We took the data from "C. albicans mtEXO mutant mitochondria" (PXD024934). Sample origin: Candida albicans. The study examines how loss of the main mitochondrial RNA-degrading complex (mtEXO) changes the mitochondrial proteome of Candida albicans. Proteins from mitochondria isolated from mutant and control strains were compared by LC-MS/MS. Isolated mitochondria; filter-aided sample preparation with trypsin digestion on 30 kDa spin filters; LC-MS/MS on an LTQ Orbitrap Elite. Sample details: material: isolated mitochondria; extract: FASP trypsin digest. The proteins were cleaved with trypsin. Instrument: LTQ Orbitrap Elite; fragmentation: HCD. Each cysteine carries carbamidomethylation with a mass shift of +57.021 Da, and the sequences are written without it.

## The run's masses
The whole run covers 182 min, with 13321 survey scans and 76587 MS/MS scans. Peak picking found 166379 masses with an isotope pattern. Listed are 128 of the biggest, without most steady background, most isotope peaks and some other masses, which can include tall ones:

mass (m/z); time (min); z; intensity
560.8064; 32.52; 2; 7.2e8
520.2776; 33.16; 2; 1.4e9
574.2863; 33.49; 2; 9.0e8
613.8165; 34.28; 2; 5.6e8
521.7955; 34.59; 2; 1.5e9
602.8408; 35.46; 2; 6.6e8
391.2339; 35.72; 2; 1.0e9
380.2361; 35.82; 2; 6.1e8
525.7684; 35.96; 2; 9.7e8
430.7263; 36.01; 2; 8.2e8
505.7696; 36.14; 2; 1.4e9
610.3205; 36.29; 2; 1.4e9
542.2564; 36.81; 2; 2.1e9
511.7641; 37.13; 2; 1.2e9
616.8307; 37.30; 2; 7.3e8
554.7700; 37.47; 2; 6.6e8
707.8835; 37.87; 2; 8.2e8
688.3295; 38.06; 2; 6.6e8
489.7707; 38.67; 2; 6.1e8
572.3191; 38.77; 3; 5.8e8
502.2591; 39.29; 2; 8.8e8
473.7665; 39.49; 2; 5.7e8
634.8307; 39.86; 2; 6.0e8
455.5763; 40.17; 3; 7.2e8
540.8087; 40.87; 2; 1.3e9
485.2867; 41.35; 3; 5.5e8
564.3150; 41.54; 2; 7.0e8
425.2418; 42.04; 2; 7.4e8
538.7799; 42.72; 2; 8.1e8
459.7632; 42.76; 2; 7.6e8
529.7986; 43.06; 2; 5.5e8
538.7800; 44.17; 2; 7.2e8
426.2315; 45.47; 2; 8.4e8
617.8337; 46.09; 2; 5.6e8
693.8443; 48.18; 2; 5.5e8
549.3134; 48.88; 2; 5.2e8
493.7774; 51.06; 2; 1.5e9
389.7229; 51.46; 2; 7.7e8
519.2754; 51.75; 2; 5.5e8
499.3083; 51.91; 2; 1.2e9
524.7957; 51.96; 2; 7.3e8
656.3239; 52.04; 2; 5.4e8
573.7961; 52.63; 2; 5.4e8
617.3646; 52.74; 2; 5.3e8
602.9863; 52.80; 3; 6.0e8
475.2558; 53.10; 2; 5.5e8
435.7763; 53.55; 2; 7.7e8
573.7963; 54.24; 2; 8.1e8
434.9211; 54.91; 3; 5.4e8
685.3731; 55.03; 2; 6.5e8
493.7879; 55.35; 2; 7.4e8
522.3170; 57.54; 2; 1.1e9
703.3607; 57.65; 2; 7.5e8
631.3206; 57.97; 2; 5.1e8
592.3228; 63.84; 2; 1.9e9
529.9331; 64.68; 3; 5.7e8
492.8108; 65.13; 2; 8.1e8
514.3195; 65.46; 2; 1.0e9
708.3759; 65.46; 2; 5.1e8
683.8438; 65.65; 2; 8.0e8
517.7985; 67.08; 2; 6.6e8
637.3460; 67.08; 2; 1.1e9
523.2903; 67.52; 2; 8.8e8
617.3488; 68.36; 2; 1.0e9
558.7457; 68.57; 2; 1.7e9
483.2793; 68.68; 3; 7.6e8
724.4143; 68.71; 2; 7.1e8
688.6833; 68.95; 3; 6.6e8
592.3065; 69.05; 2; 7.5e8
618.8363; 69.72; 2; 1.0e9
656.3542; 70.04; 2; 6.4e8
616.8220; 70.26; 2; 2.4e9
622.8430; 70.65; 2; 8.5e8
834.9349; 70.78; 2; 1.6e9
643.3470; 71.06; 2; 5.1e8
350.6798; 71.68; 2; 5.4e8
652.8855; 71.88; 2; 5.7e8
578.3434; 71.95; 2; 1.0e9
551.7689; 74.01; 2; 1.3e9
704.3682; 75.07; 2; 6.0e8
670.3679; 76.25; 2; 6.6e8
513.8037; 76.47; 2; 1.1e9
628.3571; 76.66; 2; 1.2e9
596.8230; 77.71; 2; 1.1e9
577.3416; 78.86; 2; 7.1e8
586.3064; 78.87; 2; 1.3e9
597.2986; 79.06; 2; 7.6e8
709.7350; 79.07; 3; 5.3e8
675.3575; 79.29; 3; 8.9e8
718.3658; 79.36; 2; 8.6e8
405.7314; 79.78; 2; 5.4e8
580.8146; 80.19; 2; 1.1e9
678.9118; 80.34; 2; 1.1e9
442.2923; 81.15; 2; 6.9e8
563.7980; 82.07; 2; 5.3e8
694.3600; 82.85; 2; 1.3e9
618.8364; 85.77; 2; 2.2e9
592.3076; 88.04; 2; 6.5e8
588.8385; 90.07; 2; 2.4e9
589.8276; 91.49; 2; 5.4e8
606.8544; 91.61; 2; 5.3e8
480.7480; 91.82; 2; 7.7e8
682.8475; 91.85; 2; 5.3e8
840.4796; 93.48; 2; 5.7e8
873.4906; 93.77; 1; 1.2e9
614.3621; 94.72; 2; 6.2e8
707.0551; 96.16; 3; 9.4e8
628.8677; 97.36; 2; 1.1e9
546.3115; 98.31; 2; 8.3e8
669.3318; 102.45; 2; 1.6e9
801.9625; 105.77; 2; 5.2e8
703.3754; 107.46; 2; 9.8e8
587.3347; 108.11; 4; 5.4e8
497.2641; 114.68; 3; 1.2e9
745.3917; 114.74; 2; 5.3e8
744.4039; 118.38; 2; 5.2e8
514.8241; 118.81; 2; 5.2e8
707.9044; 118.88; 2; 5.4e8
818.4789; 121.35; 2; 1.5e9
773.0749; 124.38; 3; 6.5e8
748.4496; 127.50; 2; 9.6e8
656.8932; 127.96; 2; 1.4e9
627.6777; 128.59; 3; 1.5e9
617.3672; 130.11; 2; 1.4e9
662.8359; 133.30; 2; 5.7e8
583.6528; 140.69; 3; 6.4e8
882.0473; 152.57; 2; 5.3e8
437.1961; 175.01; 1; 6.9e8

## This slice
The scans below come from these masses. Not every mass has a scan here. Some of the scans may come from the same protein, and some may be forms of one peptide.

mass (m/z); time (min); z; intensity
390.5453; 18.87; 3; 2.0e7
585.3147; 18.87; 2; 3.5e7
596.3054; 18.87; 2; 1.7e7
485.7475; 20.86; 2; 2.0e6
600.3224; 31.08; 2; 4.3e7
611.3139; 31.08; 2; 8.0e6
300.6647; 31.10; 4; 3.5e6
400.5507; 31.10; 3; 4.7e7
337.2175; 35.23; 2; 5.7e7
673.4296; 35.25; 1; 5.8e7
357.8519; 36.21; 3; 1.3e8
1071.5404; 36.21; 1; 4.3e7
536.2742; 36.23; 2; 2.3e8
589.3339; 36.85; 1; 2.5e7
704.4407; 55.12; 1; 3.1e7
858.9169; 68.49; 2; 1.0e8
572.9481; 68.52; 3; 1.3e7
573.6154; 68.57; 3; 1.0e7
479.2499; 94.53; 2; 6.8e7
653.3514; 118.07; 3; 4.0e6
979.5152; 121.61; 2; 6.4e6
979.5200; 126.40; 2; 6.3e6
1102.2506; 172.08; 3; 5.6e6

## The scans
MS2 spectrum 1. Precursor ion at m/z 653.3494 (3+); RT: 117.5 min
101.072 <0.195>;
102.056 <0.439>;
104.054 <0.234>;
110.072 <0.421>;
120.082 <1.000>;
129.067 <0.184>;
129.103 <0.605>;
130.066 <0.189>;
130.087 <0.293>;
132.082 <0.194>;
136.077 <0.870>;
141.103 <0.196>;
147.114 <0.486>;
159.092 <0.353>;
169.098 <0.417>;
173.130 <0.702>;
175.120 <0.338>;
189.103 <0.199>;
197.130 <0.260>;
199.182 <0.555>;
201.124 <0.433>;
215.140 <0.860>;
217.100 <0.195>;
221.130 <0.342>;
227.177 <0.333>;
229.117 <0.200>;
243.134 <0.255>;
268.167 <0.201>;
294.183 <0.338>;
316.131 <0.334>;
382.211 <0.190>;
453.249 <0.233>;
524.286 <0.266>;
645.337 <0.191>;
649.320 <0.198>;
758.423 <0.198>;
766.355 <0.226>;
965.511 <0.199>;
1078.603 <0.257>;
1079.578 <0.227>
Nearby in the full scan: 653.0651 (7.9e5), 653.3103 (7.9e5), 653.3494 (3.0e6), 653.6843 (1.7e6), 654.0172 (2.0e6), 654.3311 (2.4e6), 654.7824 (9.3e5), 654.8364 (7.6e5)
Fragment assignments: [(120.082, "imm F"), (215.140, "a2"), (129.103, "y1-H2O"), (147.114, "y1"), (102.056, "a1"), (294.183, "y2"), (130.087, "y1-NH3"), (524.286, "internal PAVNAA"), (197.130, "y3 2+"), (243.134, "b2"), (453.249, "internal PAVNA"), (268.167, "internal PAV"), (382.211, "internal PAVN")]
Call: EIPAVNAAIENNDTLVFK, 60%

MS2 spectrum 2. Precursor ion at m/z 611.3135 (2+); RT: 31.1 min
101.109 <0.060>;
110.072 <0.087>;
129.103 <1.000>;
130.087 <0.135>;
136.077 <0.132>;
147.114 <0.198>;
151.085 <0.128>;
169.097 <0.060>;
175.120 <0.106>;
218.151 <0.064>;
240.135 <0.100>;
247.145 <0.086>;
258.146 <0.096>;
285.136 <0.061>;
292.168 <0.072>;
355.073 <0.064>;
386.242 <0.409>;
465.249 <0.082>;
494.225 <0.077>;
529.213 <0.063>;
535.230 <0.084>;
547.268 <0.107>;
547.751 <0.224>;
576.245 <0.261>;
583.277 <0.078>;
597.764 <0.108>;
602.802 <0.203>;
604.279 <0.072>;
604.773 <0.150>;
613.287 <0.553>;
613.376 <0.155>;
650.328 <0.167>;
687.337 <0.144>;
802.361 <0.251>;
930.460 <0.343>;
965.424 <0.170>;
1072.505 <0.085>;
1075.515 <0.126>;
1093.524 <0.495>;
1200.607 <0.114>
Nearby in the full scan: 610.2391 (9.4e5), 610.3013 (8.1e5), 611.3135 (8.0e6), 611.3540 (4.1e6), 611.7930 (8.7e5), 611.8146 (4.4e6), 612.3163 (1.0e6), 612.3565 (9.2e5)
Fragment assignments: [(129.103, "y1-H2O"), (1093.524, "y8"), (930.460, "y7"), (802.361, "y6"), (602.802, "precursor-NH3 2+"), (147.114, "y1"), (687.337, "y5"), (130.087, "y1-NH3"), (136.077, "imm Y"), (1075.515, "b8"), (547.268, "y8 2+"), (292.168, "b2"), (101.109, "a1")]
Call: KYKDEFIEK with a sodium ion in place of a proton (+21.982 Da) (unlocalised), 90%

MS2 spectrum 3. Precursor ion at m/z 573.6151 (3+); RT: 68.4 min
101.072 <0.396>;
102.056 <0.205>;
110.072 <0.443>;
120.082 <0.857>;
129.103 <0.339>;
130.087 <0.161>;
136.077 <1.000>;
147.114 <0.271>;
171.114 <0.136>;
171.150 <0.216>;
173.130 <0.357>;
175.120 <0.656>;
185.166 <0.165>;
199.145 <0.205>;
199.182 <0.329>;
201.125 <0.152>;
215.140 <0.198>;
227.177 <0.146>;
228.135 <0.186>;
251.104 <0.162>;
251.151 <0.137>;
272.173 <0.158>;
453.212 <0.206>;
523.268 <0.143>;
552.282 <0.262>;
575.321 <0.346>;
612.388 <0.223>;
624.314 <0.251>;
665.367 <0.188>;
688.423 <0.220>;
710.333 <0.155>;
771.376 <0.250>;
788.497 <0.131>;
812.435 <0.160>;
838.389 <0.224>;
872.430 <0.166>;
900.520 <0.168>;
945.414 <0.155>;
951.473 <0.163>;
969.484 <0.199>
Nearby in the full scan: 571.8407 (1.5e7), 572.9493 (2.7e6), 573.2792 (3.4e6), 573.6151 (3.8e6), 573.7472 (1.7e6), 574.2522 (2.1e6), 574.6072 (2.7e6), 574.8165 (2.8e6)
Fragment assignments: [(120.082, "imm F"), (175.120, "y1"), (101.072, "imm Q"), (624.314, "y5"), (771.376, "y6"), (969.484, "y8"), (872.430, "y7"), (951.473, "y8-H2O"), (523.268, "y4")]
Call: ATQSTTSAPTFTNFSR isolated at M+2, 90%

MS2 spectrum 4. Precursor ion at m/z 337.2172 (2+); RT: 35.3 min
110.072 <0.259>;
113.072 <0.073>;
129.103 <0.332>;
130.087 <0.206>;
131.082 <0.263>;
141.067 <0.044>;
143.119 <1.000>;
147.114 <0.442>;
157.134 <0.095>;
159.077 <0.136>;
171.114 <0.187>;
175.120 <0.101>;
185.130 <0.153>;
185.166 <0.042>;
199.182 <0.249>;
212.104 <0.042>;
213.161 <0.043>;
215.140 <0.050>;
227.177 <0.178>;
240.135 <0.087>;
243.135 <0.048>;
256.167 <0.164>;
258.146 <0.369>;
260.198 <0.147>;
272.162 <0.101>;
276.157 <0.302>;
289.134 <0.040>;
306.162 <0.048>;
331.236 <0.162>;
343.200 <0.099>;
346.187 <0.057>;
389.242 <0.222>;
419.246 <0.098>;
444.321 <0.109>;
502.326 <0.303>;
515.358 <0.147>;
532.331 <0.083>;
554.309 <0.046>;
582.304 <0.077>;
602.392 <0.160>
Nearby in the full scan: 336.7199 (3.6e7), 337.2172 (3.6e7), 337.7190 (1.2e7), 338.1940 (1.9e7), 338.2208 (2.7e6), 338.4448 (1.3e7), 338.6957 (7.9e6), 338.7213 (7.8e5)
Fragment assignments: [(147.114, "y1"), (129.103, "y1-H2O"), (131.082, "a2"), (130.087, "y1-NH3"), (256.167, "internal ALA"), (331.236, "y3"), (602.392, "y6"), (260.198, "y2"), (515.358, "y5"), (159.077, "b2"), (444.321, "y4"), (272.162, "internal SAL"), (343.200, "b4"), (141.067, "b2-H2O"), (212.104, "b3-H2O")]
Call: ASALALK, 98%

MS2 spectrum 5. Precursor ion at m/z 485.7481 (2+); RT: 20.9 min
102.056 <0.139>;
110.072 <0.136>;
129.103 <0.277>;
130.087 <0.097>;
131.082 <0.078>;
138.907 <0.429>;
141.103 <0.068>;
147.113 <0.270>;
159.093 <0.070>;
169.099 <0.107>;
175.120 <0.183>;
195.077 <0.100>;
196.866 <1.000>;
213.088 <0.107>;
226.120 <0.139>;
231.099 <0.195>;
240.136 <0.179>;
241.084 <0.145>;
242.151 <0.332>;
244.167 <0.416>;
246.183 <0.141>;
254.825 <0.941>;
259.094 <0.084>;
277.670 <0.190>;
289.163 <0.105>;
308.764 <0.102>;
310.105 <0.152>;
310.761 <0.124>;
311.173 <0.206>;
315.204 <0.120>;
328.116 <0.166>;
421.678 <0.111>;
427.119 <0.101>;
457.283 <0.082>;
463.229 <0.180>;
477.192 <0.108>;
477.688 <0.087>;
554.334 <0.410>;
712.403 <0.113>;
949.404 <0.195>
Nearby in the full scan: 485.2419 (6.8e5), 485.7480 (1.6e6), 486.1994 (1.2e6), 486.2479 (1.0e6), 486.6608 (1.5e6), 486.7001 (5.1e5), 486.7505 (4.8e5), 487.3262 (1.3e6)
Fragment assignments: [(244.167, "y2"), (554.334, "y6"), (129.103, "y1-H2O"), (147.113, "y1"), (311.173, "internal APAA"), (231.099, "a2"), (277.670, "y6 2+"), (240.136, "internal APA"), (328.116, "b3-H2O"), (241.084, "b2-H2O"), (102.056, "a1"), (315.204, "y3"), (712.403, "y8"), (130.087, "y1-NH3"), (259.094, "b2"), (457.283, "y5")]
Call: EESAPAAAPK, 99%

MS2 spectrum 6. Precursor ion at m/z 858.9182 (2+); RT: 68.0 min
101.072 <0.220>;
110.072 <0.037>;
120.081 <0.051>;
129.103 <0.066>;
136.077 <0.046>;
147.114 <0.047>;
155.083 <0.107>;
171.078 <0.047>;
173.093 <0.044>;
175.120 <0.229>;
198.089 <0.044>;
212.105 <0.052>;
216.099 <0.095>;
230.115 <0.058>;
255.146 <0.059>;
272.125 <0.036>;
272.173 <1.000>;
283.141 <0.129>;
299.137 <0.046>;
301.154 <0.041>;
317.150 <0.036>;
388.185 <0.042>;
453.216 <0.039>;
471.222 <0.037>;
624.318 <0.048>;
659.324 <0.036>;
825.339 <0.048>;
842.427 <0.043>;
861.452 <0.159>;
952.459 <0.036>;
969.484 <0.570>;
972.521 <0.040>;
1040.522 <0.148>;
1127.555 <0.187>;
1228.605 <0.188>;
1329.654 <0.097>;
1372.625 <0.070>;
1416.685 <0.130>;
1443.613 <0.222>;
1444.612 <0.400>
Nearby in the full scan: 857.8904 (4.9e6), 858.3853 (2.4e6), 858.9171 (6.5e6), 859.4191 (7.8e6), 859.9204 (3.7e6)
Fragment assignments: [(969.484, "y8"), (175.120, "y1"), (101.072, "imm Q"), (1228.605, "y11"), (1127.555, "y10"), (1040.522, "y9"), (1416.685, "y13"), (283.141, "b3-H2O"), (155.083, "b2-H2O"), (1329.654, "y12"), (216.099, "internal QS"), (230.115, "internal TQ"), (212.105, "internal TQ-H2O"), (120.081, "imm F"), (624.318, "y5"), (299.137, "internal TQS-H2O"), (173.093, "b2"), (198.089, "internal QS-H2O"), (388.185, "b4"), (301.154, "b3"), (471.222, "b5-H2O"), (952.459, "y8-NH3"), (317.150, "internal TQS")]
Call: ATQSTTSAPTFTNFSR, 99%

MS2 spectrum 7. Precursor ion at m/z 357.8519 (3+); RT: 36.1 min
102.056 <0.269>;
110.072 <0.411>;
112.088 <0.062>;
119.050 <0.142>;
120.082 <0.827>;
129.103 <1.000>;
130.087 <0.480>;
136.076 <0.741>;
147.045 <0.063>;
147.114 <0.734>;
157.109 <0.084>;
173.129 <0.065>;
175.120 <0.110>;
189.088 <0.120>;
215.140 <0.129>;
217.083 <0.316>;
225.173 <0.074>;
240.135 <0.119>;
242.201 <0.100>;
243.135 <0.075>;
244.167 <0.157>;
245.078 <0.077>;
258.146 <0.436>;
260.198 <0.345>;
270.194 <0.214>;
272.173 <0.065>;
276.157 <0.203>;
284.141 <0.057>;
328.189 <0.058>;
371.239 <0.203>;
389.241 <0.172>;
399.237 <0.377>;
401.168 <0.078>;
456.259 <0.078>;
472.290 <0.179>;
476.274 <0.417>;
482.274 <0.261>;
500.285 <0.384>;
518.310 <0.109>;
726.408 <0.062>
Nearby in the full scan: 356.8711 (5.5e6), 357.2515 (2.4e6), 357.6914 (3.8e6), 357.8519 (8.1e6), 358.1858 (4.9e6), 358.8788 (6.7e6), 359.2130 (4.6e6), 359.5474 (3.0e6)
Fragment assignments: [(129.103, "y1-H2O"), (120.082, "imm F"), (136.076, "imm Y"), (147.114, "y1"), (130.087, "y1-NH3"), (258.146, "y2-H2O"), (102.056, "imm E"), (276.157, "y2"), (389.241, "y3")]
Call: YKDEFIEK, 90%

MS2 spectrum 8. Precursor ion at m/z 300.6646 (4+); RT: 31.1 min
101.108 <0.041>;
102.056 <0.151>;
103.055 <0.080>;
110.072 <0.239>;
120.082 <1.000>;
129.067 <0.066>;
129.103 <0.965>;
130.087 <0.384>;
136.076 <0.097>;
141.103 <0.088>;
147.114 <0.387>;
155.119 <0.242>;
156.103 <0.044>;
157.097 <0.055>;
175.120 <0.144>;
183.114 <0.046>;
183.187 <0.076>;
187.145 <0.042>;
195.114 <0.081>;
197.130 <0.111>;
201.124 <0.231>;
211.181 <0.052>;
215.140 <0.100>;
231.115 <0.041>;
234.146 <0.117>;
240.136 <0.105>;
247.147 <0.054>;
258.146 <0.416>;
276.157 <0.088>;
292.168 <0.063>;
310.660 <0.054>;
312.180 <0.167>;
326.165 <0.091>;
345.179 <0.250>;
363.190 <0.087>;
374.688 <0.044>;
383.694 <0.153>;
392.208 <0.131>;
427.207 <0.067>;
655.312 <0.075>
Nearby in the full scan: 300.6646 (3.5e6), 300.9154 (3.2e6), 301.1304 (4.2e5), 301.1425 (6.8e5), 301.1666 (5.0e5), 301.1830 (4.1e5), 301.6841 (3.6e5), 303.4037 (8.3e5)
Fragment assignments: [(120.082, "imm F"), (129.103, "y1-H2O"), (258.146, "y2-H2O"), (147.114, "y1"), (130.087, "y1-NH3"), (102.056, "imm E"), (136.076, "imm Y"), (276.157, "y2"), (292.168, "b2"), (101.108, "a1")]
Call: KYKDEFIEK, 90%

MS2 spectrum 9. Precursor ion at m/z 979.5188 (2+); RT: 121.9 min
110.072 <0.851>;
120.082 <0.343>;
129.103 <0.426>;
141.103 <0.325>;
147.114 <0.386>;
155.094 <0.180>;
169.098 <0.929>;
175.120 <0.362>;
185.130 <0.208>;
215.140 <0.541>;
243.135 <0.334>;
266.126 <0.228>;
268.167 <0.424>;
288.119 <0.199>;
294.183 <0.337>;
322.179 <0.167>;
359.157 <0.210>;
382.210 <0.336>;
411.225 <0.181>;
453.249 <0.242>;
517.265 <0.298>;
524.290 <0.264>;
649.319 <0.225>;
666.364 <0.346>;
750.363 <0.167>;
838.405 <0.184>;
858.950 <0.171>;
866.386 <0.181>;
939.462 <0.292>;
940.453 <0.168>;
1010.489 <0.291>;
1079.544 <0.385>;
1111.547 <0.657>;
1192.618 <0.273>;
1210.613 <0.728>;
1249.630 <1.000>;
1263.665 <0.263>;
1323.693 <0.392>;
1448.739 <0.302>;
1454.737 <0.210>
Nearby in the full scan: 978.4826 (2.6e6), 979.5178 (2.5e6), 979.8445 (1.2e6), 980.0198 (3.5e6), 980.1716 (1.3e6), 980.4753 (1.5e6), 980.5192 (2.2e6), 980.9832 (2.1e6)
Fragment assignments: [(215.140, "a2"), (129.103, "y1-H2O"), (268.167, "internal PAV"), (147.114, "y1"), (1079.544, "y9"), (120.082, "imm F"), (294.183, "y2"), (382.210, "internal PAVN"), (243.135, "b2"), (1448.739, "y13"), (1192.618, "y10"), (1263.665, "y11"), (453.249, "internal PAVNA"), (411.225, "b4"), (322.179, "b3-H2O")]
Call: EIPAVNAAIENNDTLVFK, 90%

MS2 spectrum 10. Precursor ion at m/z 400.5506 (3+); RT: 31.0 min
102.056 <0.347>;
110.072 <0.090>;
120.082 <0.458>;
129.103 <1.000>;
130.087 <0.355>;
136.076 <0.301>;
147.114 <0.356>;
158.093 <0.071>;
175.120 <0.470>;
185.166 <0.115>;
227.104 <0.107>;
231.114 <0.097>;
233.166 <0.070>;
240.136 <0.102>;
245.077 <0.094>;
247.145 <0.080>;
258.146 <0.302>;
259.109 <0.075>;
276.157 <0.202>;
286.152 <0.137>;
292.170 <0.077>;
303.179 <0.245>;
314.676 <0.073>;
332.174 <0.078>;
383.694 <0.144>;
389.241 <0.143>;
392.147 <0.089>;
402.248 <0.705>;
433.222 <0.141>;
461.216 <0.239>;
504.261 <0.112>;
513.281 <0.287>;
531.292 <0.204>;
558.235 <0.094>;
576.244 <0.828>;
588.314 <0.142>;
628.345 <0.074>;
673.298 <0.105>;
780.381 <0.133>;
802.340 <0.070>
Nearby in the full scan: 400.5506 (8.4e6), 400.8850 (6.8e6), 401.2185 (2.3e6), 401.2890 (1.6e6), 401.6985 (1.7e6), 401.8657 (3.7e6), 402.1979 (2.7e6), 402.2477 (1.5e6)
Same neutral mass as scan 8, at another charge and at about the same time. Shared peaks include scan 8's b2, y1 and y2.
Fragment assignments: [(129.103, "y1-H2O"), (402.248, "b3-H2O"), (120.082, "imm F"), (147.114, "y1"), (130.087, "y1-NH3"), (102.056, "imm E"), (258.146, "y2-H2O"), (136.076, "imm Y"), (276.157, "y2"), (389.241, "y3"), (780.381, "y6"), (392.147, "internal DEF"), (292.170, "b2")]
Call: KYKDEFIEK, 99%

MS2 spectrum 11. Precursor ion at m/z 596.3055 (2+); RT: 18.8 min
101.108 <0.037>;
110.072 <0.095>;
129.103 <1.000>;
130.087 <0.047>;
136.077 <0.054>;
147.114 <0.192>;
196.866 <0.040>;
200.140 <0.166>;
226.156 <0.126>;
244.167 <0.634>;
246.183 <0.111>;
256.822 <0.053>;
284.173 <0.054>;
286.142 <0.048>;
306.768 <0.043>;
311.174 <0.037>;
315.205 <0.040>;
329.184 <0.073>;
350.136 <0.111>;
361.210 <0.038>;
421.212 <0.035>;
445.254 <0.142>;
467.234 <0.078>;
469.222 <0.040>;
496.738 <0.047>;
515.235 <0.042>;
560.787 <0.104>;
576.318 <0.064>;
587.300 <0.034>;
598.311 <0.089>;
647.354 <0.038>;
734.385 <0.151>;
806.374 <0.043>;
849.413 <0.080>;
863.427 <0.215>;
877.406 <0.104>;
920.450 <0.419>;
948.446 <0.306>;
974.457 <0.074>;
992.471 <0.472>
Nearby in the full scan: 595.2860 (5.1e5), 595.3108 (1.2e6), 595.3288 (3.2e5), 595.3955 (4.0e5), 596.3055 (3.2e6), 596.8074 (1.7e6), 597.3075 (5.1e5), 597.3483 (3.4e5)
Fragment assignments: none
Call: no confident match

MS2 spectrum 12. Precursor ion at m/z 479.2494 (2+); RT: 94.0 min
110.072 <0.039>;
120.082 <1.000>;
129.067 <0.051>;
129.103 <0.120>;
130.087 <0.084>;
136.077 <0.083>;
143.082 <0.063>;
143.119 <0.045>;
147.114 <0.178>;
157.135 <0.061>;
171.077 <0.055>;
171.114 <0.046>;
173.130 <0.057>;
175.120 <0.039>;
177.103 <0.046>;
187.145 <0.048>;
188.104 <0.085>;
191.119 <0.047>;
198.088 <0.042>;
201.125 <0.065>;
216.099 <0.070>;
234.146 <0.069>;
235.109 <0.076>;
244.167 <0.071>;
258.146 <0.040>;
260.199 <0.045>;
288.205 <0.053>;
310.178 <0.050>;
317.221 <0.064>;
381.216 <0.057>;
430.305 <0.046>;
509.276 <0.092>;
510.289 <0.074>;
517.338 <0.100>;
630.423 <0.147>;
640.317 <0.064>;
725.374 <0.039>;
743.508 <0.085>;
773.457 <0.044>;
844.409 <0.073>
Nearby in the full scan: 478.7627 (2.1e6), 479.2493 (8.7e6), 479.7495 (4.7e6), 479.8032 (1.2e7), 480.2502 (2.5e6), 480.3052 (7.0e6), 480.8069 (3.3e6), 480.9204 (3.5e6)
Fragment assignments: [(120.082, "imm F"), (147.114, "y1"), (129.103, "y1-H2O"), (509.276, "y5"), (130.087, "y1-NH3"), (235.109, "internal FS"), (844.409, "y8"), (234.146, "y2"), (640.317, "y6"), (381.216, "y3"), (129.067, "internal GA"), (171.114, "b2"), (143.119, "a2")]
Call: LGFMGAFSK, 99%
Likely also present: NTLLSLGLK, 2+, precursor 479.80. Ions: b2 216.099, y2 260.199, y3 317.221, y4 430.305, y5 517.338, y6 630.423, y7 743.508

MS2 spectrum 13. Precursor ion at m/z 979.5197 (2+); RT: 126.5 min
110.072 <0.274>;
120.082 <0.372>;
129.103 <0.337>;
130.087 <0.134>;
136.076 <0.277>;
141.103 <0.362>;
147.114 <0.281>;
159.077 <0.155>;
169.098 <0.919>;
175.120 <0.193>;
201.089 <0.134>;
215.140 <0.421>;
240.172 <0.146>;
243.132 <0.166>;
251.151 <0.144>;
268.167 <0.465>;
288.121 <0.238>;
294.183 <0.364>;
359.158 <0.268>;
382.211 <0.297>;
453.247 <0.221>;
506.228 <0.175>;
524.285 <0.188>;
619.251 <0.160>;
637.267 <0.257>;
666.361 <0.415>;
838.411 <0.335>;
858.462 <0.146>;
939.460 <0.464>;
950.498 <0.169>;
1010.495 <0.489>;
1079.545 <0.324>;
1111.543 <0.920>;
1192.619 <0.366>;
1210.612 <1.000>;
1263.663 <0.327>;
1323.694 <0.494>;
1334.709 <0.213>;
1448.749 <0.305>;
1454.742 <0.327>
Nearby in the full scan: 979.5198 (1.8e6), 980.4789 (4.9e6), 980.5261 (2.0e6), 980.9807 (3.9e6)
The same precursor as scan 9, but 5 min later. Recurring here: scan 9's b2, y1, y2, y9, y10, y11 and y13.
Fragment assignments: [(268.167, "internal PAV"), (215.140, "a2"), (120.082, "imm F"), (1192.619, "y10"), (294.183, "y2"), (129.103, "y1-H2O"), (1263.663, "y11"), (1079.545, "y9"), (1448.749, "y13"), (382.211, "internal PAVN"), (147.114, "y1"), (453.247, "internal PAVNA"), (1334.709, "y12"), (524.285, "internal PAVNAA"), (950.498, "y8"), (243.132, "b2"), (858.462, "y16 2+"), (130.087, "y1-NH3")]
Call: EIPAVNAAIENNDTLVFK, 98%
Likely also present: TGEAFMIVTATGDSTFVGR, 2+, precursor 980.48. Ions: b2 159.077, y1 175.120, b3 288.121, b4 359.158, b5 506.228, b6 637.267, y6 666.361, y8 838.411, y9 939.460, y10 1010.495, y11 1111.543, y12 1210.612, y13 1323.694, y14 1454.742

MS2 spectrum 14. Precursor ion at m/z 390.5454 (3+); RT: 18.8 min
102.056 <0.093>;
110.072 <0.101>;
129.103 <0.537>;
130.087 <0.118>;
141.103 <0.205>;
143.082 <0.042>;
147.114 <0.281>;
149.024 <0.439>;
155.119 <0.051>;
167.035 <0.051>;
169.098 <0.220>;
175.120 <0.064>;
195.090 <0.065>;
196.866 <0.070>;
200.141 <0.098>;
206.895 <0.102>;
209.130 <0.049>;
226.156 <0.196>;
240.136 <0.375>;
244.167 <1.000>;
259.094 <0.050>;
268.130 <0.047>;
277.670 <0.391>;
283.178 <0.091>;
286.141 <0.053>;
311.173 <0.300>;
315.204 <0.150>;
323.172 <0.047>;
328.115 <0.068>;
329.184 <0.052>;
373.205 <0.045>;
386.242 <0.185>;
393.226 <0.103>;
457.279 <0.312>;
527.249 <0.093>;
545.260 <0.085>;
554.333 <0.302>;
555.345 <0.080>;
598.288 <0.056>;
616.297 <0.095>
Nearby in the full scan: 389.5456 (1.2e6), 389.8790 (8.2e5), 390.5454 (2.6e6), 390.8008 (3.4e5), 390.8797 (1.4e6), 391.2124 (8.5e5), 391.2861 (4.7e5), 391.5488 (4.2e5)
Compared with scan 5, the neutral mass is about 199.13 Da heavier. The peaks in common include that scan's y1, y2, y3, y5, y6 and y6 2+.
Fragment assignments: [(244.167, "y2"), (129.103, "y1-H2O"), (277.670, "y6 2+"), (240.136, "internal APA"), (457.279, "y5"), (554.333, "y6"), (311.173, "b3-H2O"), (147.114, "y1"), (169.098, "internal AP"), (141.103, "internal AP-CO"), (226.156, "y2-H2O"), (386.242, "y4"), (315.204, "y3"), (130.087, "y1-NH3"), (200.141, "b2"), (616.297, "b6"), (102.056, "imm E"), (527.249, "b5-H2O"), (545.260, "b5"), (598.288, "b6-H2O"), (329.184, "b3"), (259.094, "internal EE"), (143.082, "internal AA")]
Call: AKEESAPAAAPK, 99%

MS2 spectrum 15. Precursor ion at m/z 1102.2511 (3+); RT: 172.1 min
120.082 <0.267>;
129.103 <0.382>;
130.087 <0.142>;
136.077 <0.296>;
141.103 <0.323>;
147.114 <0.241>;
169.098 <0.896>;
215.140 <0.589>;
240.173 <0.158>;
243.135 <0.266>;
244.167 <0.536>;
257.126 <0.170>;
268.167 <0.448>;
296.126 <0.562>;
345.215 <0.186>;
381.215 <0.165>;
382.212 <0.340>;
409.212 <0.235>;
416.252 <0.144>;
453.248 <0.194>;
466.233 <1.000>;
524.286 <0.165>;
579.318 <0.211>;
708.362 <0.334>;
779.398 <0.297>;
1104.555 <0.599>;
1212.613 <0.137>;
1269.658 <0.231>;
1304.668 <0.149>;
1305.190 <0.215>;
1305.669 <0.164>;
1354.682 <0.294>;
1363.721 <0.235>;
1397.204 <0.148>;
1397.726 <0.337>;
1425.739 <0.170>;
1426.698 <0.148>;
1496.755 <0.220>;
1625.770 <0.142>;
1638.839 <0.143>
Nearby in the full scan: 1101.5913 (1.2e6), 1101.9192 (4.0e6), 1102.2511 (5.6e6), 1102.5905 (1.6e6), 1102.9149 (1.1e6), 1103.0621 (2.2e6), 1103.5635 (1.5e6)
Fragment assignments: [(215.140, "a2"), (244.167, "y2"), (268.167, "internal PAV"), (129.103, "y1-H2O"), (382.212, "internal PAVN"), (136.077, "imm Y"), (120.082, "imm F"), (243.135, "b2"), (147.114, "y1"), (1363.721, "y13"), (453.248, "internal PAVNA"), (345.215, "y3"), (257.126, "internal NAA"), (524.286, "internal PAVNAA"), (416.252, "y4"), (130.087, "y1-NH3"), (1212.613, "y22 2+")]
Call: EIPAVNAAIENNDTLVFKDYADISIAVATPK isolated at M+2, 60% / EIPAVNAAIENN(deam)DTLVFKDYADISIAVATPK isolated at M+1, 10% / EIPAVNAAIEN(deam)NDTLVFKDYADISIAVATPK isolated at M+1, 10% / EIPAVN(deam)AAIENNDTLVFKDYADISIAVATPK isolated at M+1, 5%
Either deamidation, or the instrument picked a heavier isotope.

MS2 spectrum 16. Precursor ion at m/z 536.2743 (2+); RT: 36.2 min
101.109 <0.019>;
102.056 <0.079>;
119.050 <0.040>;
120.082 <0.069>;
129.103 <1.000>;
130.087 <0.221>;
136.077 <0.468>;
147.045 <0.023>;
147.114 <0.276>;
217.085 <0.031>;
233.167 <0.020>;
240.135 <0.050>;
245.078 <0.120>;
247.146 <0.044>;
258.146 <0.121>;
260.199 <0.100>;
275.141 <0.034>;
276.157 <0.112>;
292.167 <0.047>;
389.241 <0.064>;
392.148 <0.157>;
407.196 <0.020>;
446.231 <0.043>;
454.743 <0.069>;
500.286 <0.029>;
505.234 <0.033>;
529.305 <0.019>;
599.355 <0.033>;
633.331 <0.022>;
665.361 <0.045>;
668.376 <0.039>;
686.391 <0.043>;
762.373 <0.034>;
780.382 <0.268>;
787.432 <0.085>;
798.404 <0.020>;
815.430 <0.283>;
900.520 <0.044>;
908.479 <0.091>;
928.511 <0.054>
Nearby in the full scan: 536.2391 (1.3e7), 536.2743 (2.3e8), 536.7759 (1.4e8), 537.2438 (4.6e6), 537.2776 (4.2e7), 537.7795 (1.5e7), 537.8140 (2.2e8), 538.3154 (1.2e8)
The same neutral mass as scan 7, in a different charge state and at about the same time. Recurring here: that scan's y1, y2 and y3.
Fragment assignments: [(129.103, "y1-H2O"), (136.077, "imm Y"), (147.114, "y1"), (780.382, "y6"), (130.087, "y1-NH3"), (392.148, "internal DEF"), (258.146, "y2-H2O"), (245.078, "internal DE"), (276.157, "y2"), (908.479, "y7"), (102.056, "imm E"), (120.082, "imm F"), (454.743, "y7 2+"), (389.241, "y3"), (292.167, "b2"), (446.231, "y7-NH3 2+"), (275.141, "b2-NH3"), (762.373, "y6-H2O"), (505.234, "internal DEFI"), (217.085, "internal DE-CO"), (407.196, "b3"), (101.109, "imm K")]
Call: YKDEFIEK, 99%

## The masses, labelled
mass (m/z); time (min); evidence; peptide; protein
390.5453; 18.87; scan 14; AKEESAPAAAPK; KGD2
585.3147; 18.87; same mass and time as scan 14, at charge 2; AKEESAPAAAPK; KGD2
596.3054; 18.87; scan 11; unlabelled; -
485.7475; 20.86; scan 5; EESAPAAAPK; KGD2
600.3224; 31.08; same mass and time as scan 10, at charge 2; KYKDEFIEK; KGD2
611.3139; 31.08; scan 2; KYKDEFIEK + a sodium ion in place of a proton (+21.982 Da) (site open); KGD2
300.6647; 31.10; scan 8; KYKDEFIEK; KGD2
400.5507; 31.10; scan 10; KYKDEFIEK; KGD2
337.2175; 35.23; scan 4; ASALALK; KGD2
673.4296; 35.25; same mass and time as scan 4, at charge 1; ASALALK; KGD2
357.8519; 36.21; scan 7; YKDEFIEK; KGD2
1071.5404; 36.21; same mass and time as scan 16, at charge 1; YKDEFIEK; KGD2
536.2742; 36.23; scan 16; YKDEFIEK; KGD2
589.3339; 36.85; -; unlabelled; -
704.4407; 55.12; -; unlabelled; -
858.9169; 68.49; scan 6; ATQSTTSAPTFTNFSR; KGD2
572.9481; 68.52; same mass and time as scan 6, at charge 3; ATQSTTSAPTFTNFSR; KGD2
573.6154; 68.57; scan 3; ATQSTTSAPTFTNFSR isolated at M+2; KGD2
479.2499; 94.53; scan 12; LGFMGAFSK; KGD2
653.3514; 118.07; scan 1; EIPAVNAAIENNDTLVFK (uncertain); KGD2, if the peptide is right
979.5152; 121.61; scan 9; EIPAVNAAIENNDTLVFK; KGD2
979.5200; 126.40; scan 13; EIPAVNAAIENNDTLVFK; KGD2
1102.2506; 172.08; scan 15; EIPAVNAAIENNDTLVFKDYADISIAVATPK isolated at M+2 (uncertain); KGD2

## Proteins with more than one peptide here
- Scans 2, 3, 4, 5, 6, 7, 8, 9, 10, 12, 13, 14, 15 and 16: 9 peptides of dihydrolipoyllysine-residue succinyltransferase (KGD2, A0A1D8PTH3). These scans cover residues 158-169, 194-209, 254-262 and 267-313 of its 441 residues. Scan 1 may belong here too.